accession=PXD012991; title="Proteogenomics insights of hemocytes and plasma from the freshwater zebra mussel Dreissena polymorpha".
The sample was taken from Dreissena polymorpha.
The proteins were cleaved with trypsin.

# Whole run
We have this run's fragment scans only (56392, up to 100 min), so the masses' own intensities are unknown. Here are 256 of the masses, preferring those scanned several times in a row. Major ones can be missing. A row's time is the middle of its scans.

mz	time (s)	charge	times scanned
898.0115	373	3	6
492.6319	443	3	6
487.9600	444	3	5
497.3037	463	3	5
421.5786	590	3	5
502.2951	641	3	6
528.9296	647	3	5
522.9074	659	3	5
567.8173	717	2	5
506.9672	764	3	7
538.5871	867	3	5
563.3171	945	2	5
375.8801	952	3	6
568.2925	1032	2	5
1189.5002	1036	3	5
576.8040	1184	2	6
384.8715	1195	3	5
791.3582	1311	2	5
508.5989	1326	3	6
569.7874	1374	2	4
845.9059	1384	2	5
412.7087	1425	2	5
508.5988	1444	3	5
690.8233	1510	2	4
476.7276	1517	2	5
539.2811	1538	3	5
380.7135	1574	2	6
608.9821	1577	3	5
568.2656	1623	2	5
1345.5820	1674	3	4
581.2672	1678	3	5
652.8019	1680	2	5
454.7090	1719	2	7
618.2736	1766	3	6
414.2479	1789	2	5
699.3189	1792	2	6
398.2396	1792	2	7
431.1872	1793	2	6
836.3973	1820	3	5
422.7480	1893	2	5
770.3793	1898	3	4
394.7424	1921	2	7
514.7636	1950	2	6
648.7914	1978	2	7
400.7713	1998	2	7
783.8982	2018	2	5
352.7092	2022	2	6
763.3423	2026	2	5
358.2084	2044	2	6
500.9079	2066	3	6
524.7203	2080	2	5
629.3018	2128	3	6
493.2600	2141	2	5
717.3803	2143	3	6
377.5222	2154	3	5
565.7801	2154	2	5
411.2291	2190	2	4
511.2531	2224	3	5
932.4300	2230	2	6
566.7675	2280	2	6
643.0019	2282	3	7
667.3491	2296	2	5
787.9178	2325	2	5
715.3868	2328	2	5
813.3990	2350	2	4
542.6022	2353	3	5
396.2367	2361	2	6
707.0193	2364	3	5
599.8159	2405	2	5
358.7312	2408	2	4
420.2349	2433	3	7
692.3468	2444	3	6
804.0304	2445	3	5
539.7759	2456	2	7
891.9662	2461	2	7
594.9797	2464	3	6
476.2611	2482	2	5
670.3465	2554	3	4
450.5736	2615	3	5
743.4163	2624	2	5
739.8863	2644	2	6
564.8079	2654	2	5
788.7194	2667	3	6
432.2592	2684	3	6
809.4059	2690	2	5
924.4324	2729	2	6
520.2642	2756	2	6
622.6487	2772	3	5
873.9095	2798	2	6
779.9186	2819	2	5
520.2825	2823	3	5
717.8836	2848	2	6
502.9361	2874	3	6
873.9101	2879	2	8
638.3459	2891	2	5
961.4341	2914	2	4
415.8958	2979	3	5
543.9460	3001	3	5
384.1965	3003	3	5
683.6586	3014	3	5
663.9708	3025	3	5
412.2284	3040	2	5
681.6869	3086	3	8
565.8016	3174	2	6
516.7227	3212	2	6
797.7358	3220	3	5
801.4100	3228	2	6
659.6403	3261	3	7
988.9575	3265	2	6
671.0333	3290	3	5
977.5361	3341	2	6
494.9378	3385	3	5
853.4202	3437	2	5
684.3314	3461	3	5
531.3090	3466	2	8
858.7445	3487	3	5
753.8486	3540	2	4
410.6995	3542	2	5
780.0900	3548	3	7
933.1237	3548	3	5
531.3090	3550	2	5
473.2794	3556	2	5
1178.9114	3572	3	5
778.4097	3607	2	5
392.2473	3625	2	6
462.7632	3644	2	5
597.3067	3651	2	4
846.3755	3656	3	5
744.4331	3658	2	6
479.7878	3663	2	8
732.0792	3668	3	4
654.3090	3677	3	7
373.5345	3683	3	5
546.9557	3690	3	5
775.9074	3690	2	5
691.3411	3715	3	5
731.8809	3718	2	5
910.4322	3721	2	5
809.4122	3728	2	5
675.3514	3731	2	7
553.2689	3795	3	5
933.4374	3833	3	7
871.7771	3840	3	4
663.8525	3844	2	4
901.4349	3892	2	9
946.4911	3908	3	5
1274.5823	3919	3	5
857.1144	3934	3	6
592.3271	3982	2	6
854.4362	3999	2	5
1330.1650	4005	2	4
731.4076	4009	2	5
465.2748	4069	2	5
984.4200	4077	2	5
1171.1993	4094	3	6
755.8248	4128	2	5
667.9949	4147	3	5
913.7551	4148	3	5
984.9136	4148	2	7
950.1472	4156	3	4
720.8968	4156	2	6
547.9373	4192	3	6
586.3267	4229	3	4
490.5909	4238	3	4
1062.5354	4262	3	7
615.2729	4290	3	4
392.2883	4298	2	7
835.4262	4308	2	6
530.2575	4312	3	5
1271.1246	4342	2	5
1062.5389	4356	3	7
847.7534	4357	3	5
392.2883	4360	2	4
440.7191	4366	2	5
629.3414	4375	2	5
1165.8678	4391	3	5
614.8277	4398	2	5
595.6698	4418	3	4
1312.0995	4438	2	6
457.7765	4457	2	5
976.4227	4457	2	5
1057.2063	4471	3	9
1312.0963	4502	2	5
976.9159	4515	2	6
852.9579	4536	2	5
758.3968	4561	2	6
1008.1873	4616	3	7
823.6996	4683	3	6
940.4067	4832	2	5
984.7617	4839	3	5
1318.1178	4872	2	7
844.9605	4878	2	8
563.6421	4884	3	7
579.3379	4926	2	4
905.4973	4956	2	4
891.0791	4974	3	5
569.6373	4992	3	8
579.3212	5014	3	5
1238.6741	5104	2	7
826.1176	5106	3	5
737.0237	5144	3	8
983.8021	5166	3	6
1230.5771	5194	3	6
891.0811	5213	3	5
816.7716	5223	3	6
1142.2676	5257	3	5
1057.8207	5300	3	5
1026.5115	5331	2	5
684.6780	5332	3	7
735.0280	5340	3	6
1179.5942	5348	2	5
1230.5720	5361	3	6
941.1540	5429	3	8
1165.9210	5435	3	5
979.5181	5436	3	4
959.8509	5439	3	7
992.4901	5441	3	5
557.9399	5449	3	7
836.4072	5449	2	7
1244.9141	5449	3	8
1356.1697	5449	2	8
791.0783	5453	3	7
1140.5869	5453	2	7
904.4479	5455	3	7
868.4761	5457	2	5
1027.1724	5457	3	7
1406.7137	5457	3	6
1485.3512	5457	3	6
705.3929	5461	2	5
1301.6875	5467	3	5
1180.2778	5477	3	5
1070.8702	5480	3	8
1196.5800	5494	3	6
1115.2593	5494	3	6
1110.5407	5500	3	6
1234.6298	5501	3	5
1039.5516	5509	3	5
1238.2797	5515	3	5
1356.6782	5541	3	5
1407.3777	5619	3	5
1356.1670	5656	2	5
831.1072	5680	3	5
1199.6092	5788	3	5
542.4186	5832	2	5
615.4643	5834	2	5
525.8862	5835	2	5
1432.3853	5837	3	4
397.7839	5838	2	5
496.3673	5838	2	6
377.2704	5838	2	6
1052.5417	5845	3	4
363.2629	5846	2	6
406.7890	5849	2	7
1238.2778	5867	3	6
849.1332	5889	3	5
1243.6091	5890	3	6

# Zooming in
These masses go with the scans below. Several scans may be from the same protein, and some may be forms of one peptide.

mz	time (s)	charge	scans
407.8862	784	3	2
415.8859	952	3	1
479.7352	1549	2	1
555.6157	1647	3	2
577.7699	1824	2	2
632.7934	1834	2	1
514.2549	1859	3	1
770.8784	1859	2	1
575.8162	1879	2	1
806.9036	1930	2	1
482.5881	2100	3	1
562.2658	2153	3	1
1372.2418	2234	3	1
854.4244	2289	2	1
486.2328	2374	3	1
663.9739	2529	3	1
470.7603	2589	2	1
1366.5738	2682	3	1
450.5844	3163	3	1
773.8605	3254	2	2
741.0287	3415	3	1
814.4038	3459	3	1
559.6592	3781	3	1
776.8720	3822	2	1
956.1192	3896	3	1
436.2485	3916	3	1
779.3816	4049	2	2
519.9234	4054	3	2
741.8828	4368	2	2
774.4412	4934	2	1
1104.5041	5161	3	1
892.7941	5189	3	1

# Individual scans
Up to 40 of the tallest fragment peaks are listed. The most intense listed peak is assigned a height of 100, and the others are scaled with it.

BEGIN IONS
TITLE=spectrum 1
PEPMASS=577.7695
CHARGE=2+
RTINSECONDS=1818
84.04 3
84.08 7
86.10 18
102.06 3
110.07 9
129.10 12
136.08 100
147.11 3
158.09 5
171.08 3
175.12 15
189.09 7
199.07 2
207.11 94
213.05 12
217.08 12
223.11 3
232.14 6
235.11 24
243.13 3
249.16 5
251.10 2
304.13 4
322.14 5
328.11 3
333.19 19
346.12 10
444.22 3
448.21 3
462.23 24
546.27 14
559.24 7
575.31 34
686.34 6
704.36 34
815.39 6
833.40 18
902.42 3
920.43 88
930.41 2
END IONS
Leading candidate: AYSEEIETGR
Reliability: 0.99
Marked peaks: imm. E-H2O = 84.04; imm. L/I = 86.10; imm. E = 102.06; imm. Y = 136.08; y1-NH3 = 158.09; y1 = 175.12; SE-CO internal = 189.09; SE-H2O internal = 199.07; a2 = 207.11; SE internal = 217.08; YS-CO internal = 223.11; y2 = 232.14; b2 = 235.11; EI internal = 243.13; YS internal = 251.10; b3-H2O = 304.13; b3 = 322.14; SEE-H2O internal = 328.11; y3 = 333.19; SEE internal = 346.12; y4-H2O = 444.22; y4 = 462.23; y5 = 575.31; y6-H2O = 686.34; y6 = 704.36; y7-H2O = 815.39; y7 = 833.40; y8-H2O = 902.42; y8 = 920.43

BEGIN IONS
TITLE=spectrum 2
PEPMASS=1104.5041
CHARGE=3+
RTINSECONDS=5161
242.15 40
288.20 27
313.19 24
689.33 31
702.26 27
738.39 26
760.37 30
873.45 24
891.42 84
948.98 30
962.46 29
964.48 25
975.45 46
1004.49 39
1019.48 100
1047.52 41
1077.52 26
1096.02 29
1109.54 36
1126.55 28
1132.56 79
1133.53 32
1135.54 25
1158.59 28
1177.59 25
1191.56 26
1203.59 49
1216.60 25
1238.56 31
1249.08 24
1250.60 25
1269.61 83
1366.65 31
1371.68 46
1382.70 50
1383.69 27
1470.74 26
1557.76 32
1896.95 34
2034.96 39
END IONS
Leading candidate: LNDDEDIDIDNITDNDVIHQMLAWEAQR
Reliability: 0.90
Marked peaks: y5 = 689.33; b6 = 702.26; y6 = 760.37; y7 = 873.45; y8 = 1004.49; y18 2+ = 1077.52; y9 = 1132.56; y20 2+ = 1191.56; y21 2+ = 1249.08; y10 = 1269.61; y11 = 1382.70

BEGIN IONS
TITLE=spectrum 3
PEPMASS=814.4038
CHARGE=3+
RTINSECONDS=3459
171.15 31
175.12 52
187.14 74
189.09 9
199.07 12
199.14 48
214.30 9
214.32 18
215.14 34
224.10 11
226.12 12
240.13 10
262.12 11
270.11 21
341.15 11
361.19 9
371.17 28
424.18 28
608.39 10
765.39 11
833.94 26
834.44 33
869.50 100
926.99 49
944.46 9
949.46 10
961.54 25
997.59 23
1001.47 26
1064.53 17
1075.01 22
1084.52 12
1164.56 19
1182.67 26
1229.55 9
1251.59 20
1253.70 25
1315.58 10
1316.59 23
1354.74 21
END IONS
Leading candidate: no peptide assigned

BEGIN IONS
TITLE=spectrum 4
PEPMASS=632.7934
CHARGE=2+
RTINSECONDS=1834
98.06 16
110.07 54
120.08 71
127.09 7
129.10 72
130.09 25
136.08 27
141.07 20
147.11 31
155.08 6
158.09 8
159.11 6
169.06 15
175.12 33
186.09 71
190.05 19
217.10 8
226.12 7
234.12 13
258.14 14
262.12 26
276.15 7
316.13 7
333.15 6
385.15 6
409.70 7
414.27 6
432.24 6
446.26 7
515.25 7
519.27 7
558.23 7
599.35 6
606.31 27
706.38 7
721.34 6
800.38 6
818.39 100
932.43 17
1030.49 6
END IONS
Leading candidate: ANFNPDSSGVEK
Reliability: 0.99
Marked peaks: imm. F = 120.08; y1-H2O = 129.10; y1-NH3 = 130.09; y1 = 147.11; a2 = 158.09; b2-NH3 = 169.06; b2 = 186.09; NF-CO internal = 234.12; y2-H2O = 258.14; NF internal = 262.12; y2 = 276.15; b3-NH3 = 316.13; b3 = 333.15; y8 2+ = 409.70; y4 = 432.24; y5 = 519.27; y6 = 606.31; y7 = 721.34; y8-H2O = 800.38; y8 = 818.39; y9 = 932.43

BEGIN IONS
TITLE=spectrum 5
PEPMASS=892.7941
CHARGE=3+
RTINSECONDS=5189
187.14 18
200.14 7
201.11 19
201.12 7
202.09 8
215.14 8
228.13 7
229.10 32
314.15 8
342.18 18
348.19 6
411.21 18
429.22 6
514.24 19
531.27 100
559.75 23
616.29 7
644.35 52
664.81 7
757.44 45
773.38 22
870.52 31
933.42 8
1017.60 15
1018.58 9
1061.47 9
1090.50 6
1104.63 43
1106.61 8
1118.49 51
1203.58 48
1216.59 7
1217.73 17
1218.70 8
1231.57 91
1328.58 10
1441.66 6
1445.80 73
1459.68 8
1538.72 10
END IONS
Leading candidate: RLESSAEC[+57.0215]QGLPMISFLLLPMQR
Reliability: 0.99
Marked peaks: PM-CO internal = 201.11; IS internal = 201.12; PM internal = 229.10; LPM internal = 342.18; ISF internal = 348.19; PMIS internal = 429.22; y4-NH3 = 514.24; y4 = 531.27; b10 2+ = 559.75; b11 2+ = 616.29; y5 = 644.35; b12 2+ = 664.81; y6 = 757.44; b7 = 773.38; y7 = 870.52; b8 = 933.42; y8 = 1017.60; b9 = 1061.47; a10 = 1090.50; y9 = 1104.63; b10 = 1118.49; a11 = 1203.58; y10 = 1217.73; b11 = 1231.57; b13-H2O = 1441.66; y12 = 1445.80; b13 = 1459.68

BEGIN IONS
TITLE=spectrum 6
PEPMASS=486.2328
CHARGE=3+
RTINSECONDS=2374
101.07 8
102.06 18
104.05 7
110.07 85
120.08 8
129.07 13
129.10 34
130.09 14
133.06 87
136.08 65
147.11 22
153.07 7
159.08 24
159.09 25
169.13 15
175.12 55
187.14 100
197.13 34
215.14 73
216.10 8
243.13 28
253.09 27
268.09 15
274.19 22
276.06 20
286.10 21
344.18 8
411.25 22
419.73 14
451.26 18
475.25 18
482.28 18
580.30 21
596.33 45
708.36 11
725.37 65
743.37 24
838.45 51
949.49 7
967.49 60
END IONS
Leading candidate: DC[+57.0215]TIEIENAHVR
Reliability: 0.99
Marked peaks: imm. E = 102.06; imm. H = 110.07; y1 = 175.12; y2 = 274.19; b2 = 276.06; TIE internal = 344.18; y3 = 411.25; y7 2+ = 419.73; y8-H2O 2+ = 475.25; y4 = 482.28; y5 = 596.33; y6 = 725.37; y7 = 838.45; y8-H2O = 949.49; y8 = 967.49

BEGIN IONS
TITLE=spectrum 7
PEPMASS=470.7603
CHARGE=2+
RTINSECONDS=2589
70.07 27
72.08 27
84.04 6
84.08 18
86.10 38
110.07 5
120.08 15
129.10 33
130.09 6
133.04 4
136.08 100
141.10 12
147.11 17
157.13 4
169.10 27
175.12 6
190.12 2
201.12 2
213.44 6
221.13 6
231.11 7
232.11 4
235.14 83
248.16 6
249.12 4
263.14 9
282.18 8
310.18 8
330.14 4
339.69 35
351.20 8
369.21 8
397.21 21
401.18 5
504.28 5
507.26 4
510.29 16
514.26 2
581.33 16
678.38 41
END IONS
Leading candidate: YVPAISYK
Reliability: 0.99
Marked peaks: imm. P = 70.07; imm. V = 72.08; imm. K-NH3 = 84.08; imm. L/I = 86.10; y1-H2O = 129.10; y1-NH3 = 130.09; imm. Y = 136.08; PA-CO internal = 141.10; y1 = 147.11; PA internal = 169.10; IS internal = 201.12; a2 = 235.14; b2 = 263.14; PAI internal = 282.18; y2 = 310.18; y6 2+ = 339.69; PAIS internal = 369.21; y3 = 397.21; y4 = 510.29; y5 = 581.33; y6 = 678.38

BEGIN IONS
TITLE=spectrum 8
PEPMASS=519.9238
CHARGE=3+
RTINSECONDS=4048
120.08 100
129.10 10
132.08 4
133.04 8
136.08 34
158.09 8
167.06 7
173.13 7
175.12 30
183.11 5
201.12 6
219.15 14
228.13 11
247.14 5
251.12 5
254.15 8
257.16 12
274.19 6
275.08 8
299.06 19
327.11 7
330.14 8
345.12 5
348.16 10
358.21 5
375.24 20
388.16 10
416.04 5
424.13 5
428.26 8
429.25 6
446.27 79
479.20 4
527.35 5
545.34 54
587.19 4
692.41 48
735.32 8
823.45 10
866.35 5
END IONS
Leading candidate: INC[+57.0215]PSYMFVATVR
Reliability: 0.99
Marked peaks: imm. F = 120.08; imm. C(cam) = 133.04; imm. Y = 136.08; y1-NH3 = 158.09; TV-CO internal = 173.13; y1 = 175.12; TV-H2O internal = 183.11; TV internal = 201.12; FV-CO internal = 219.15; b2 = 228.13; FV internal = 247.14; y2-NH3 = 257.16; y2 = 274.19; NC[+57.0215] internal = 275.08; C[+57.0215]PS-H2O internal = 327.11; PSY-H2O internal = 330.14; C[+57.0215]PS internal = 345.12; PSY internal = 348.16; y3-NH3 = 358.21; y3 = 375.24; b3 = 388.16; y4-H2O = 428.26; y4-NH3 = 429.25; y4 = 446.27; PSYM internal = 479.20; y5 = 545.34; y6 = 692.41; b6 = 735.32; y7 = 823.45; b7 = 866.35

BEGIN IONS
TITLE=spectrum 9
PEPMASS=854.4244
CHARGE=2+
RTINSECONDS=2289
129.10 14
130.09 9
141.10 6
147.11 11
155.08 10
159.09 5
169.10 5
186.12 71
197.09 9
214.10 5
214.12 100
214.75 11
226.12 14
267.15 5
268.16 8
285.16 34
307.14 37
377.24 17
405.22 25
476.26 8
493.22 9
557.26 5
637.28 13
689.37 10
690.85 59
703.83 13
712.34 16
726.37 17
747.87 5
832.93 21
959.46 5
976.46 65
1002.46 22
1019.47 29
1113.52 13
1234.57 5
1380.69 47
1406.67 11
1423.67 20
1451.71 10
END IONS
Leading candidate: not identified

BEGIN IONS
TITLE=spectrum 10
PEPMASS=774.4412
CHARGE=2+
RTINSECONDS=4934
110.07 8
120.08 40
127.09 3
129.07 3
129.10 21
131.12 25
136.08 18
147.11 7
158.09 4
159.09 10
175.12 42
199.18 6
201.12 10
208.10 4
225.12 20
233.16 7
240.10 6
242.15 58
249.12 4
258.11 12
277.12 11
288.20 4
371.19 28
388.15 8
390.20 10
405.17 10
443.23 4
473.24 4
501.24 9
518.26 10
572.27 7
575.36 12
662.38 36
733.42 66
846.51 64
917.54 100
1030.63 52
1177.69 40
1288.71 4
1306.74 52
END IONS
Leading candidate: LQEFLALASSSLLR
Reliability: 0.99
Marked peaks: imm. F = 120.08; y1-NH3 = 158.09; y1 = 175.12; SL internal = 201.12; b2-NH3 = 225.12; QE-H2O internal = 240.10; b2 = 242.15; EF-CO internal = 249.12; QE internal = 258.11; EF internal = 277.12; y2 = 288.20; b3 = 371.19; EFL internal = 390.20; QEF internal = 405.17; b4-NH3 = 501.24; b4 = 518.26; y5 = 575.36; y6 = 662.38; y7 = 733.42; y8 = 846.51; y9 = 917.54; y10 = 1030.63; y11 = 1177.69; y12 = 1306.74

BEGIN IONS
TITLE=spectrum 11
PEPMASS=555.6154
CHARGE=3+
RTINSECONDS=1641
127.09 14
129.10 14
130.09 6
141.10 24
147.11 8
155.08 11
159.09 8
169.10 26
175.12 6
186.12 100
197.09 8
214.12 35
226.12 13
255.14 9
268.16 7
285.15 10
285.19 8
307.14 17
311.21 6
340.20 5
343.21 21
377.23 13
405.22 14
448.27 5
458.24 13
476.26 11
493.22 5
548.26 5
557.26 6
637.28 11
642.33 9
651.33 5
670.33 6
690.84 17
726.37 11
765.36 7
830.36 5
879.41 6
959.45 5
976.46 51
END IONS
Leading candidate: NVAPGLHPNKGSWC[+57.0215]K
Reliability: 0.99
Marked peaks: PG-CO internal = 127.09; y1-H2O = 129.10; y1-NH3 = 130.09; AP-CO internal = 141.10; y1 = 147.11; PG internal = 155.08; imm. W = 159.09; AP internal = 169.10; a2 = 186.12; b2-NH3 = 197.09; b2 = 214.12; APG internal = 226.12; VAP internal = 268.16; b3 = 285.15; y2 = 307.14; PNK internal = 340.20; PGLH internal = 405.22; y3 = 493.22; y9-H2O 2+ = 548.26; y9 2+ = 557.26; y5 = 637.28; y11 2+ = 642.33; PNKGSW internal = 670.33; y12 2+ = 690.84; y13 2+ = 726.37; y6 = 765.36; y7 = 879.41; y8-NH3 = 959.45; y8 = 976.46

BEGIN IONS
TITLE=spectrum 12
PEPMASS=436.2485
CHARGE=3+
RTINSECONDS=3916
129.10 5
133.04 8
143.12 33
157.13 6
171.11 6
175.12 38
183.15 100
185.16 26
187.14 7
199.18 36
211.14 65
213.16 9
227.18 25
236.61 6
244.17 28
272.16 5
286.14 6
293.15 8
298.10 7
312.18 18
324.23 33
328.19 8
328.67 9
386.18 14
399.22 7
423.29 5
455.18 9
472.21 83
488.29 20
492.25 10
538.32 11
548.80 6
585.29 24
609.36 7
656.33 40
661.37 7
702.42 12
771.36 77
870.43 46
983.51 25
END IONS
Leading candidate: LPLLVDAIC[+57.0215]HR
Reliability: 0.99
Marked peaks: imm. C(cam) = 133.04; y1 = 175.12; a2 = 183.15; LV-CO internal = 185.16; LL-CO internal = 199.18; b2 = 211.14; LV internal = 213.16; LL internal = 227.18; y3 2+ = 236.61; VDA internal = 286.14; y4 2+ = 293.15; C[+57.0215]H internal = 298.10; y2 = 312.18; b3 = 324.23; LVD internal = 328.19; y5 2+ = 328.67; y6 2+ = 386.18; LVDA internal = 399.22; PLLV internal = 423.29; y3-NH3 = 455.18; y3 = 472.21; PLLVD internal = 538.32; y9 2+ = 548.80; y4 = 585.29; PLLVDA internal = 609.36; y5 = 656.33; y6 = 771.36; y7 = 870.43; y8 = 983.51

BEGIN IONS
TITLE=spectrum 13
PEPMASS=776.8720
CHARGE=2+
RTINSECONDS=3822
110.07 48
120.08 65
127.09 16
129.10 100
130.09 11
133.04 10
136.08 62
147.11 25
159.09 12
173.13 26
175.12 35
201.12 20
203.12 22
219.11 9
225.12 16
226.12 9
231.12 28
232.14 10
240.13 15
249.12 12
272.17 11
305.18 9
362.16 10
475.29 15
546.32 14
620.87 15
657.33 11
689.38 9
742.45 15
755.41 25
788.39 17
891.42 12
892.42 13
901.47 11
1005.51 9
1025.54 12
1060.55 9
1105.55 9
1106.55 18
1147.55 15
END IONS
Leading candidate: MVMMGM[+15.9949]NPVAGLASK
Reliability: 0.95
Marked peaks: y1-H2O = 129.10; y1-NH3 = 130.09; y1 = 147.11; a2 = 203.12; b2 = 231.12; y3 = 305.18; b3 = 362.16; y5 = 475.29; y6 = 546.32; y8 = 742.45; y11 = 1060.55

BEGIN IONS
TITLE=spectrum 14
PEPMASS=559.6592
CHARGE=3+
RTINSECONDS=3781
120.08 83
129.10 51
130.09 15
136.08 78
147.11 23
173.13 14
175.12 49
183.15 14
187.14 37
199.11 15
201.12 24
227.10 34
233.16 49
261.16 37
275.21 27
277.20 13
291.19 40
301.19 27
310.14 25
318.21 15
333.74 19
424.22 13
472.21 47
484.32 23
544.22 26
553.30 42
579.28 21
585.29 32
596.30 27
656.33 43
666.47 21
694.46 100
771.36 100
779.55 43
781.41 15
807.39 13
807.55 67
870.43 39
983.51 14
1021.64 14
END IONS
Relative to scan 12, this peptide measures about 370.23 Da heavier. Shared peaks include scan 12's y1, y3, y4, y5, y6, y7 and y8. Moved by the same mass: scan 12's b3 to 694.46 (b6 here).
Leading candidate: ITRLPLLVDAIC[+57.0215]HR
Reliability: 0.99
Marked peaks: y1 = 175.12; a2 = 187.14; b5 2+ = 291.19; y3 = 472.21; b4 = 484.32; y4 = 585.29; y5 = 656.33; a6 = 666.47; b6 = 694.46; y6 = 771.36; a7 = 779.55; b7 = 807.55; y7 = 870.43; y8 = 983.51; b9 = 1021.64

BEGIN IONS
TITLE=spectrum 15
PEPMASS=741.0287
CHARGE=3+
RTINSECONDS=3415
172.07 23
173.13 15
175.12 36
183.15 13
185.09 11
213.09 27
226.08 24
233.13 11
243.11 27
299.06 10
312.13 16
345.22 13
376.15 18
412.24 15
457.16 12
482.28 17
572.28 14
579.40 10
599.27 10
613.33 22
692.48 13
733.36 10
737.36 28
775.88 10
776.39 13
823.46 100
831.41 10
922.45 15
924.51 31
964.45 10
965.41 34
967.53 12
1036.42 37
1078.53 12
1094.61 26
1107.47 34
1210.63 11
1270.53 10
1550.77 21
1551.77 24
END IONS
Leading candidate: NGASVNQPDEDGLTPIMHAVR
Reliability: 0.99
Marked peaks: b2 = 172.07; y1 = 175.12; PD-CO internal = 185.09; PD internal = 213.09; b3-NH3 = 226.08; y4-NH3 2+ = 233.13; b3 = 243.11; b4-H2O = 312.13; y3 = 345.22; y7 2+ = 412.24; PDED internal = 457.16; y4 = 482.28; y5 = 613.33; y14 2+ = 775.88; y14 2+ iso1 = 776.39; y7 = 823.46; y15-NH3 2+ = 831.41; y8 = 924.51; y10 = 1094.61; y14 = 1550.77; y14 iso1 = 1551.77

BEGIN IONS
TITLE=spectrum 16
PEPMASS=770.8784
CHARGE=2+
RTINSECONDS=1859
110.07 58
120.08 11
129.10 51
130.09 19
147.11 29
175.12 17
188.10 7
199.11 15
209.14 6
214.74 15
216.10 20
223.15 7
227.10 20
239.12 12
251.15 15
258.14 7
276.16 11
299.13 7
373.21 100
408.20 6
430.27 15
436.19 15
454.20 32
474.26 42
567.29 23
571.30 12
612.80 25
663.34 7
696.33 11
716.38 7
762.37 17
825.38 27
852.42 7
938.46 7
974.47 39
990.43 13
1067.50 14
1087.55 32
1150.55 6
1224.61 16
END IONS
Leading candidate: NTTHIEEIETPEK
Reliability: 0.99
Marked peaks: imm. H = 110.07; y1-H2O = 129.10; y1-NH3 = 130.09; y1 = 147.11; a2 = 188.10; TP internal = 199.11; b2 = 216.10; HI-CO internal = 223.15; PE internal = 227.10; TH internal = 239.12; HI internal = 251.15; y2-H2O = 258.14; y2 = 276.16; b3-H2O = 299.13; y3 = 373.21; b4-H2O = 436.19; b4 = 454.20; y4 = 474.26; b5 = 567.29; y10 2+ = 612.80; y11 2+ = 663.34; b6 = 696.33; y6 = 716.38; parent-NH3 2+ = 762.37; b7 = 825.38; b8 = 938.46; y8 = 974.47; b9 = 1067.50; y9 = 1087.55; b10-H2O = 1150.55; y10 = 1224.61

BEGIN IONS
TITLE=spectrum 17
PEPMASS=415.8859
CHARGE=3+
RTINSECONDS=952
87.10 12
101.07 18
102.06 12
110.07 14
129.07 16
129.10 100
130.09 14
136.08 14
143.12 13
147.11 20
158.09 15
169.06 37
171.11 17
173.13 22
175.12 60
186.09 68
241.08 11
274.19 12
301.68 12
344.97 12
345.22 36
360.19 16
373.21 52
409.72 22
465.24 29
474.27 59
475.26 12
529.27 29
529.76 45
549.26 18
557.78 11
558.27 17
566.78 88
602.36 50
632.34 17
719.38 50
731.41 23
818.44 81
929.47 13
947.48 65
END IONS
Leading candidate: LGQESEKEAVR
Reliability: 0.99
Marked peaks: imm. Q = 101.07; imm. E = 102.06; a2 = 143.12; y1-NH3 = 158.09; b2 = 171.11; y1 = 175.12; GQ internal = 186.09; y2 = 274.19; y5 2+ = 301.68; y3 = 345.22; y7 2+ = 409.72; y8-H2O 2+ = 465.24; y4 = 474.27; y9-H2O 2+ = 529.27; y9-NH3 2+ = 529.76; y10-H2O 2+ = 557.78; y10-NH3 2+ = 558.27; y10 2+ = 566.78; y5 = 602.36; y6 = 731.41; y7 = 818.44; y8-H2O = 929.47; y8 = 947.48

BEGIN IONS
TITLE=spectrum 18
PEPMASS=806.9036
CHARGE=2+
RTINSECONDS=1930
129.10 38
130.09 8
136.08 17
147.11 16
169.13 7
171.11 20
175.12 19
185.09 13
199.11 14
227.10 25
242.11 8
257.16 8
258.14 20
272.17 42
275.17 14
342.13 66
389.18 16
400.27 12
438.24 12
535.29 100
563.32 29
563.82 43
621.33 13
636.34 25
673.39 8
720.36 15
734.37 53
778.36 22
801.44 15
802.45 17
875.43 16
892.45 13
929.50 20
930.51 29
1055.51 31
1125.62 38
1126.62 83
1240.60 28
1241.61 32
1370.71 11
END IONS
Leading candidate: IGTTGQYQQTPYQK
Reliability: 0.99
Marked peaks: y1-H2O = 129.10; y1-NH3 = 130.09; imm. Y = 136.08; y1 = 147.11; b2 = 171.11; y2-H2O = 257.16; y2-NH3 = 258.14; y2 = 275.17; PYQ internal = 389.18; y3 = 438.24; y4 = 535.29; y5 = 636.34; y7-NH3 = 875.43; y7 = 892.45; y8 = 1055.51; y10 = 1240.60; y10 iso1 = 1241.61

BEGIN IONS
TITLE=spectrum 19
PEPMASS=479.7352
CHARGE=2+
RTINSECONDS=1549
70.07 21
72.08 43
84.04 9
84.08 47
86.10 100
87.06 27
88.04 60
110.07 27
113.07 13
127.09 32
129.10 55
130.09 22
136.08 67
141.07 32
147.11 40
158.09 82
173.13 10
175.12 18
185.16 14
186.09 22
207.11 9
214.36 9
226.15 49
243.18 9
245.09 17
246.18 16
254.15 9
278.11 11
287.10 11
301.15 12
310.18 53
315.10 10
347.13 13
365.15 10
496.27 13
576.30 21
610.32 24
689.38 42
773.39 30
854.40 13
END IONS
Leading candidate: NAYNSVYK
Reliability: 0.99
Marked peaks: imm. V = 72.08; imm. K-NH3 = 84.08; a1 = 87.06; y1-H2O = 129.10; y1-NH3 = 130.09; imm. Y = 136.08; y1 = 147.11; a2 = 158.09; b2 = 186.09; NSV internal = 301.15; y2 = 310.18; YNS-H2O internal = 347.13; YNS internal = 365.15; y4 = 496.27; y5 = 610.32; y6 = 773.39

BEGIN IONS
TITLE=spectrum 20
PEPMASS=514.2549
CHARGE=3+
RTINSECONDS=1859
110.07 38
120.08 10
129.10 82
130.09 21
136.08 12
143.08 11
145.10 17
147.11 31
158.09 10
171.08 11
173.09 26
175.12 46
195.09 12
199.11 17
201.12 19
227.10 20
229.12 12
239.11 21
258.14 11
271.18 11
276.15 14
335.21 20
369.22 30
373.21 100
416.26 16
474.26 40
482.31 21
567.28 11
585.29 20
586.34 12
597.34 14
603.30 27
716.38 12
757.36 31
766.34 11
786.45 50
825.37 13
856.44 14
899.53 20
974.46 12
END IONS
Same neutral mass as scan 16, in a different charge state and at about the same time. Shared peaks include that scan's b7, y1, y2, y3, y4, y6 and y8.
Leading candidate: NTTHIEEIETPEK
Reliability: 0.99
Marked peaks: imm. H = 110.07; y1-H2O = 129.10; y1-NH3 = 130.09; y1 = 147.11; y4-NH3 2+ = 229.12; y2-H2O = 258.14; y2 = 276.15; y3 = 373.21; y4 = 474.26; y5-H2O = 585.29; y5 = 603.30; y6 = 716.38; b7 = 825.37; y8 = 974.46

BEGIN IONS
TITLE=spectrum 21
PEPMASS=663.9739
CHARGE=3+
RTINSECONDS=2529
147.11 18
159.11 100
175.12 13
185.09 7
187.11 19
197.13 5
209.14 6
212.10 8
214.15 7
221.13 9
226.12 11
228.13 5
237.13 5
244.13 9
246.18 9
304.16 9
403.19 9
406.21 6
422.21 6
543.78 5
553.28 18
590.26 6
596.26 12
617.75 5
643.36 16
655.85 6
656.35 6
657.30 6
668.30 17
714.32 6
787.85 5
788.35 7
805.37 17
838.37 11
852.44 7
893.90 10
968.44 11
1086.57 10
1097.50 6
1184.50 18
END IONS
Leading candidate: SVQTFDKSEYHDFC[+57.0215]VK
Reliability: 0.99
Marked peaks: y1 = 147.11; a2 = 159.11; b2 = 187.11; VQ internal = 228.13; DK internal = 244.13; y2 = 246.18; y6 2+ = 403.19; y3 = 406.21; y4 = 553.28; y5 = 668.30; y11 2+ = 714.32; y12 2+ = 787.85; y12 2+ iso1 = 788.35; y6 = 805.37; y13 2+ = 838.37; y9 = 1184.50

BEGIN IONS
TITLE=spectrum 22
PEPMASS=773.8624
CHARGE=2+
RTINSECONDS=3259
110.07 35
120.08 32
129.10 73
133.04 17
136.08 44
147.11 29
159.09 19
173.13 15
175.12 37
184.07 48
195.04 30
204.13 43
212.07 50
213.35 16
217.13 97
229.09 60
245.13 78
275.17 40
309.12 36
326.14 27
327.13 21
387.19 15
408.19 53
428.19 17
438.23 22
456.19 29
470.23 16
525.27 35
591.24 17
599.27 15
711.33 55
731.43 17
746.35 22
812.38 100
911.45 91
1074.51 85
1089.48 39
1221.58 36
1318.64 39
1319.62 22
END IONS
Leading candidate: NNPFYVTGESYAGK
Reliability: 0.99
Marked peaks: imm. F = 120.08; y1-H2O = 129.10; imm. Y = 136.08; y1 = 147.11; y2 = 204.13; b2-NH3 = 212.07; PF-CO internal = 217.13; b2 = 229.09; PF internal = 245.13; y3 = 275.17; b3-NH3 = 309.12; b3 = 326.14; PFY internal = 408.19; y4 = 438.23; b4-NH3 = 456.19; y5 = 525.27; y7 = 711.33; y8 = 812.38; y9 = 911.45; y10 = 1074.51; y11 = 1221.58; y12 = 1318.64

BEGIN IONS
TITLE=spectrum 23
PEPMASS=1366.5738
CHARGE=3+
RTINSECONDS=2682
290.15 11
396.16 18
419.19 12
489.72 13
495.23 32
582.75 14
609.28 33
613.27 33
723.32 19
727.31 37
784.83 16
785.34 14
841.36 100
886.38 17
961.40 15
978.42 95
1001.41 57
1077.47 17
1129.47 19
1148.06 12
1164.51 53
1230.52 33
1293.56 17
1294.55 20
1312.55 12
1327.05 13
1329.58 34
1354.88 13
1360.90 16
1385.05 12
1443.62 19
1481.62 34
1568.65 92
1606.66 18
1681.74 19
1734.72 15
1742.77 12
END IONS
Leading candidate: HSGNVNNYDQTVNYQC[+57.0215]EGNGYISGMESVHNNGHEDR selected as M+2
Reliability: 0.85
Other candidates: HSGNVNNYDQTVNYQC[+57.0215]EGN[+0.9840]GYISGMESVHNNGHEDR selected as M+1 - 0.10
Deamidation and a 13C precursor both add about 1 Da.
Marked peaks (top candidate): y2 = 290.15; b4 = 396.16; y3 = 419.19; y8 2+ = 489.72; b5 = 495.23; y10 2+ = 582.75; b6 = 609.28; y5 = 613.27; b7 = 723.32; y6 = 727.31; y14 2+ = 784.83; y7 = 841.36; b8 = 886.38; y8-NH3 = 961.40; y8 = 978.42; b9 = 1001.41; y9 = 1077.47; b10 = 1129.47; y10 = 1164.51; b11 = 1230.52; y11 = 1293.56; b12-NH3 = 1312.55; y23 2+ = 1327.05; b12 = 1329.58; b13 = 1443.62; y13 = 1481.62; y14 = 1568.65; y15 = 1681.74; b15 = 1734.72

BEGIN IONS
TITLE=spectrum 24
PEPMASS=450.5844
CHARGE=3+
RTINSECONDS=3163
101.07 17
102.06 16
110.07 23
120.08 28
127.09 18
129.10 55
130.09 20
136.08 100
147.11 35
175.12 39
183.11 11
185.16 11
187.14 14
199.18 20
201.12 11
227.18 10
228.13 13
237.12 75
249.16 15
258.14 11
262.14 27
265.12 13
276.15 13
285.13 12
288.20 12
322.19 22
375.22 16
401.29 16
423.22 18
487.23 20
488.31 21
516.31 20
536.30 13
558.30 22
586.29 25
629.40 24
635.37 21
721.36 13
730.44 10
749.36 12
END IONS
Leading candidate: NRESVYLLLDK
Reliability: 0.99
Marked peaks: imm. E = 102.06; y1-H2O = 129.10; y1-NH3 = 130.09; imm. Y = 136.08; y1 = 147.11; y2 = 262.14; b5-NH3 2+ = 285.13; y3 = 375.22; b4 = 487.23; y4 = 488.31; a5 = 558.30; b5 = 586.29; a6 = 721.36; b6 = 749.36

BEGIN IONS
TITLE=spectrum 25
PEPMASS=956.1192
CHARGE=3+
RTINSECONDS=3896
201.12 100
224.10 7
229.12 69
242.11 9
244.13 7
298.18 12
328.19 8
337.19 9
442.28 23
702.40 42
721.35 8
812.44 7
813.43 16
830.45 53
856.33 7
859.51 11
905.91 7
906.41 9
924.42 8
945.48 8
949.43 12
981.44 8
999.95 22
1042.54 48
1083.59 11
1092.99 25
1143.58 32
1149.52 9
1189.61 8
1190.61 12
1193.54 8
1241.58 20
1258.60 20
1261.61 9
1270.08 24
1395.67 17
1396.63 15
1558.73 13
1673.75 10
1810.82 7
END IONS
Leading candidate: DIVGPSIWTSHDYHDTPDQPYPAVR
Reliability: 0.99
Marked peaks: a2 = 201.12; GPS-H2O internal = 224.10; b2 = 229.12; GPS internal = 242.11; PSI internal = 298.18; b3 = 328.19; y4 = 442.28; y6 = 702.40; y7-NH3 = 813.43; y7 = 830.45; y15 2+ = 905.91; y15 2+ iso1 = 906.41; y8 = 945.48; y16 2+ = 949.43; y17 2+ = 999.95; y9 = 1042.54; y18 2+ = 1092.99; y10 = 1143.58; y19 2+ = 1149.52; y21 2+ = 1241.58; y11 = 1258.60; y22 2+ = 1270.08; y12 = 1395.67; y13 = 1558.73; y14 = 1673.75; y15 = 1810.82

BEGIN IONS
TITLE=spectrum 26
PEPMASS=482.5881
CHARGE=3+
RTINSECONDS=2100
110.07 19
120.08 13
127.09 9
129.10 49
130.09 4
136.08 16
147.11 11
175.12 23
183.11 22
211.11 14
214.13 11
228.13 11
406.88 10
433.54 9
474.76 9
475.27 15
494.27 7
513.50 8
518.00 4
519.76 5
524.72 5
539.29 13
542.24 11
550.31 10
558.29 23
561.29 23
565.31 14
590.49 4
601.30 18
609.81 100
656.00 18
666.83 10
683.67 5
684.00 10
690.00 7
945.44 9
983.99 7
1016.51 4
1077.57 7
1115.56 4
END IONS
Leading candidate: INPGDREVAGYVR
Reliability: 0.99
Marked peaks: imm. Y = 136.08; y1 = 175.12; b2-NH3 = 211.11; b2 = 228.13; y11 3+ = 406.88; y8 2+ = 475.27; y4 = 494.27; y10 2+ = 561.29; y5 = 565.31; y11-NH3 2+ = 601.30; y11 2+ = 609.81; y12 2+ = 666.83

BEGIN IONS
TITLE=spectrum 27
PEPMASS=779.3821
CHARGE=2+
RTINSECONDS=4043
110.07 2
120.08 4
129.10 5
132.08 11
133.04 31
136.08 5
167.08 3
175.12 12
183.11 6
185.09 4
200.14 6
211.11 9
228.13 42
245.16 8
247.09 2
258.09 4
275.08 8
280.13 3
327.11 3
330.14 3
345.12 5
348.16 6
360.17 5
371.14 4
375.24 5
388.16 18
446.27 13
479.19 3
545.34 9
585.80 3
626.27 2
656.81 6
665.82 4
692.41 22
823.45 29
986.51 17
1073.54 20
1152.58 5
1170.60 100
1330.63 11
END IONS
Same neutral mass as scan 8, in a different charge state and at about the same time. Recurring here: scan 8's b2, b3, y1, y3, y4, y5, y6 and y7.
Leading candidate: INC[+57.0215]PSYMFVATVR
Reliability: 0.99
Marked peaks: imm. F = 120.08; imm. C(cam) = 133.04; imm. Y = 136.08; PS-H2O internal = 167.08; y1 = 175.12; PS internal = 185.09; a2 = 200.14; b2-NH3 = 211.11; b2 = 228.13; NC[+57.0215]-CO internal = 247.09; C[+57.0215]P internal = 258.09; NC[+57.0215] internal = 275.08; C[+57.0215]PS-H2O internal = 327.11; PSY-H2O internal = 330.14; C[+57.0215]PS internal = 345.12; PSY internal = 348.16; a3 = 360.17; b3-NH3 = 371.14; y3 = 375.24; b3 = 388.16; y4 = 446.27; PSYM internal = 479.19; y5 = 545.34; y10 2+ = 585.80; PSYMF internal = 626.27; y11-H2O 2+ = 656.81; y11 2+ = 665.82; y6 = 692.41; y7 = 823.45; y8 = 986.51; y9 = 1073.54; y10-H2O = 1152.58; y10 = 1170.60; y11 = 1330.63

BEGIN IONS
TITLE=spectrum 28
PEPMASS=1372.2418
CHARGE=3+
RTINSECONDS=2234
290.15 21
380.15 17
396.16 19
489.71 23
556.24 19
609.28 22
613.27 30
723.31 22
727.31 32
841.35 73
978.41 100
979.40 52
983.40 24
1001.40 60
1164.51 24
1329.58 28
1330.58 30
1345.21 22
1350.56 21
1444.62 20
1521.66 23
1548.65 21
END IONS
Leading candidate: HSGNVNNYDQTVNYQC[+57.0215]EGNGYISGM[+15.9949]ESVHNNGHEDR selected as M+3
Reliability: 0.70
Other candidates: HSGNVNNYDQTVNYQC[+57.0215]EGN[+0.9840]GYISGM[+15.9949]ESVHNNGHEDR selected as M+2 - 0.10; HSGNVNNYDQTVN[+0.9840]YQC[+57.0215]EGNGYISGM[+15.9949]ESVHNNGHEDR selected as M+2 - 0.05
Deamidation and a 13C precursor both add about 1 Da.
Marked peaks (top candidate): y2 = 290.15; b4 = 396.16; y8 2+ = 489.71; y4 = 556.24; b6 = 609.28; y5 = 613.27; b7 = 723.31; y6 = 727.31; y7 = 841.35; y8 = 978.41; b9-H2O = 983.40; b9 = 1001.40; y10 = 1164.51; b12 = 1329.58; b12 iso1 = 1330.58

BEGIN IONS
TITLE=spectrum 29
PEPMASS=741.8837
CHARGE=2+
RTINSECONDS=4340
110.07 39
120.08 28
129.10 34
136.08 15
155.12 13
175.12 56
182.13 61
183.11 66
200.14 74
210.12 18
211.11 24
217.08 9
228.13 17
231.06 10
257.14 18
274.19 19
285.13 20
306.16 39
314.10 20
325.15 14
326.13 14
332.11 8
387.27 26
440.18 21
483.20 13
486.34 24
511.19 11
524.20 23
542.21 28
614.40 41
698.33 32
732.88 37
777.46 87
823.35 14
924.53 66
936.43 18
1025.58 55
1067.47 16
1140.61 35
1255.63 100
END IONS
Leading candidate: QVDDTFYQVIVR
Reliability: 0.99
Marked peaks: imm. F = 120.08; imm. Y = 136.08; y1 = 175.12; a2 = 200.14; b2-H2O = 210.12; b2-NH3 = 211.11; DT internal = 217.08; b2 = 228.13; DD internal = 231.06; y2 = 274.19; b3-H2O = 325.15; b3-NH3 = 326.13; y3 = 387.27; b4-H2O = 440.18; y4 = 486.34; b5-NH3 = 542.21; y5 = 614.40; parent-H2O 2+ = 732.88; y6 = 777.46; y7 = 924.53; y8 = 1025.58; y9 = 1140.61; y10 = 1255.63

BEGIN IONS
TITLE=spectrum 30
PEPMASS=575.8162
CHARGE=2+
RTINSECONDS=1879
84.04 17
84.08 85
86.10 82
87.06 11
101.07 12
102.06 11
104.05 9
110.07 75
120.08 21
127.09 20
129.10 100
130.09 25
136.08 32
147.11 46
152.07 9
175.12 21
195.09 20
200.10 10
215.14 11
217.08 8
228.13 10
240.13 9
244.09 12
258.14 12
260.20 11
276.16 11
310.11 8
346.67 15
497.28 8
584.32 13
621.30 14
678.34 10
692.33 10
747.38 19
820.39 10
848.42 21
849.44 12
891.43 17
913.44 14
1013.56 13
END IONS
Leading candidate: HGDTPLAQAIK
Reliability: 0.99
Marked peaks: imm. Q-NH3 = 84.04; imm. K-NH3 = 84.08; imm. L/I = 86.10; imm. Q = 101.07; imm. H = 110.07; y1-H2O = 129.10; y1-NH3 = 130.09; y1 = 147.11; b2 = 195.09; y2 = 260.20; b3 = 310.11; b7 2+ = 346.67; b6 = 621.30; b7 = 692.33; b8 = 820.39; b9 = 891.43; y10 = 1013.56

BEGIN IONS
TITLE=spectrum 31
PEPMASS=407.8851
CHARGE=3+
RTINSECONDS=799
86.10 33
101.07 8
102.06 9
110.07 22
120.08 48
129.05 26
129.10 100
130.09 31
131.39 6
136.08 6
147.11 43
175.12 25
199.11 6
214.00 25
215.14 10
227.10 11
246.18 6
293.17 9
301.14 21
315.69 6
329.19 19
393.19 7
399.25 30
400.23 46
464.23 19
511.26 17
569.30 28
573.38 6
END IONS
Leading candidate: KKPEFQAAM[+15.9949]R
Reliability: 0.99
Marked peaks: imm. Q = 101.07; imm. E = 102.06; imm. F = 120.08; b2 2+ = 129.10; y1 = 175.12; b5 2+ = 315.69; y3-CH4SO = 329.19; y3 = 393.19; y4-CH4SO = 400.23; y4 = 464.23

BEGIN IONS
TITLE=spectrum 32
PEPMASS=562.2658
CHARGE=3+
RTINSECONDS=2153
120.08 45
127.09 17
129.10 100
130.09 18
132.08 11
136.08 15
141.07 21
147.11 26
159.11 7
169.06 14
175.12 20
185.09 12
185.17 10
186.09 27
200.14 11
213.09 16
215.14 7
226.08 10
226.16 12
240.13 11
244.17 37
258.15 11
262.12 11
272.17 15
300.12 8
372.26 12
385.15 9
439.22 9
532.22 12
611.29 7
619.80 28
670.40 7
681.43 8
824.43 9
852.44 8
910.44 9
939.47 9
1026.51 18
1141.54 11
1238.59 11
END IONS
Against scan 4, this peptide measures about 420.20 Da heavier. Recurring here: scan 4's b2 and y1. Shifted by that mass: scan 4's y4 to 852.44 (y7 here), y5 to 939.47 (y8 here), y6 to 1026.51 (y9 here), y7 to 1141.54 (y10 here), y8 to 1238.59 (y11 here).
Leading candidate: ANFNPDSSGVEKYEK
Reliability: 0.99
Marked peaks: imm. F = 120.08; y1-H2O = 129.10; y1-NH3 = 130.09; imm. Y = 136.08; y1 = 147.11; b2-NH3 = 169.06; b2 = 186.09; y2-H2O = 258.15; PDS internal = 300.12; y3 = 439.22; y11 2+ = 619.80; y7 = 852.44; y8 = 939.47; y9 = 1026.51; y10 = 1141.54; y11 = 1238.59

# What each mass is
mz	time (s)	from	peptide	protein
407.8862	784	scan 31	KKPEFQAAM[+15.9949]R	Uncharacterized protein (A0A9D4GVG5)
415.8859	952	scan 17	LGQESEKEAVR	Uncharacterized protein (A0A9D4MVU8)
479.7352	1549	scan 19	NAYNSVYK	Uncharacterized protein (A0A9D4MVU8)
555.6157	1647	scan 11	NVAPGLHPNKGSWC[+57.0215]K	Dermatopontin (A0A9D4N9X5)
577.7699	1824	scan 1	AYSEEIETGR	Cytochrome c oxidase subunit 4 (A0A9D4E7E2)
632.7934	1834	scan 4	ANFNPDSSGVEK	Thiaminase-2/PQQC domain-containing protein (A0A9D4GP05)
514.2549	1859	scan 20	NTTHIEEIETPEK	Uncharacterized protein (A0A9D4GVG5)
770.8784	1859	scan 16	NTTHIEEIETPEK	Uncharacterized protein (A0A9D4GVG5)
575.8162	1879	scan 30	HGDTPLAQAIK	Poly [ADP-ribose] polymerase (A0A9D4R635)
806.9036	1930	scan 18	IGTTGQYQQTPYQK	Poly [ADP-ribose] polymerase (A0A9D4R635)
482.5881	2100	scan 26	INPGDREVAGYVR	Carboxypeptidase (A0A9D4C0Z6)
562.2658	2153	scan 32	ANFNPDSSGVEKYEK	Thiaminase-2/PQQC domain-containing protein (A0A9D4GP05)
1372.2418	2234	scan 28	HSGNVNNYDQTVNYQC[+57.0215]EGNGYISGM[+15.9949]ESVHNNGHEDR selected as M+3 (uncertain)	Dermatopontin (A0A9D4N9X5)
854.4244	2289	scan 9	no label	-
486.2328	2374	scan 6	DC[+57.0215]TIEIENAHVR	Uncharacterized protein (A0A9D4GVG5)
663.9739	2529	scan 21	SVQTFDKSEYHDFC[+57.0215]VK	Poly [ADP-ribose] polymerase (A0A9D4R635)
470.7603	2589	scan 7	YVPAISYK	Carboxypeptidase (A0A9D4C0Z6)
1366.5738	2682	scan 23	HSGNVNNYDQTVNYQC[+57.0215]EGNGYISGMESVHNNGHEDR selected as M+2	Dermatopontin (A0A9D4N9X5)
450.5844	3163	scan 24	NRESVYLLLDK	Uncharacterized protein (A0A9D4MVU8)
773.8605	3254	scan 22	NNPFYVTGESYAGK	Carboxypeptidase (A0A9D4C0Z6)
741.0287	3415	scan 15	NGASVNQPDEDGLTPIMHAVR	Poly [ADP-ribose] polymerase (A0A9D4R635)
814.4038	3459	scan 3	no label	-
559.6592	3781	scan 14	ITRLPLLVDAIC[+57.0215]HR	Uncharacterized protein (A0A9D4GVG5)
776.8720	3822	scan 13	MVMMGM[+15.9949]NPVAGLASK	Cytochrome c oxidase subunit 4 (A0A9D4E7E2)
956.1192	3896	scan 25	DIVGPSIWTSHDYHDTPDQPYPAVR	Cytochrome c oxidase subunit 4 (A0A9D4E7E2)
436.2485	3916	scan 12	LPLLVDAIC[+57.0215]HR	Uncharacterized protein (A0A9D4GVG5)
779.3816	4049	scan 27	INC[+57.0215]PSYMFVATVR	Dermatopontin (A0A9D4N9X5)
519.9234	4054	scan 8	INC[+57.0215]PSYMFVATVR	Dermatopontin (A0A9D4N9X5)
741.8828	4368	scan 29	QVDDTFYQVIVR	Carboxypeptidase (A0A9D4C0Z6)
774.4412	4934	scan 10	LQEFLALASSSLLR	Uncharacterized protein (A0A9D4MVU8)
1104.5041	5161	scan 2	LNDDEDIDIDNITDNDVIHQMLAWEAQR	VWFA domain-containing protein (A0A9D4KJ73)
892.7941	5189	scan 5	RLESSAEC[+57.0215]QGLPMISFLLLPMQR	Uncharacterized protein (A0A9D4GVG5)

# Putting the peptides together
- Scans 1, 13 and 25: 3 peptides of Cytochrome c oxidase subunit 4 (DPMN_175870, A0A9D4E7E2). These scans cover residues 64-88, 169-178 and 182-196 of its 206 residues.
- Scans 4 and 32: 2 peptides of Thiaminase-2/PQQC domain-containing protein (DPMN_120803, A0A9D4GP05). These scans cover residues 188-202 of its 239 residues.
- Scans 5, 6, 12, 14, 16, 20 and 31: 6 peptides of Uncharacterized protein (DPMN_124367, A0A9D4GVG5). These scans cover residues 261-307, 431-443 and 561-572 of its 589 residues.
- Scans 7, 22, 26 and 29: 4 peptides of Carboxypeptidase (DPMN_057838, A0A9D4C0Z6). These scans cover residues 197-218 and 425-449 of its 477 residues.
- Scans 8, 11, 23, 27 and 28: 3 peptides of Dermatopontin (DPMN_014567, A0A9D4N9X5). These scans cover residues 30-42 and 60-110 of its 177 residues.
- Scans 10, 17, 19 and 24: 4 peptides of Uncharacterized protein (DPMN_007433, A0A9D4MVU8). These scans cover residues 98-133 and 157-164 of its 168 residues.
- Scans 15, 18, 21 and 30: 4 peptides of Poly [ADP-ribose] polymerase (DPMN_097140, A0A9D4R635). These scans cover residues 108-128, 331-341, 475-488 and 611-626 of its 903 residues.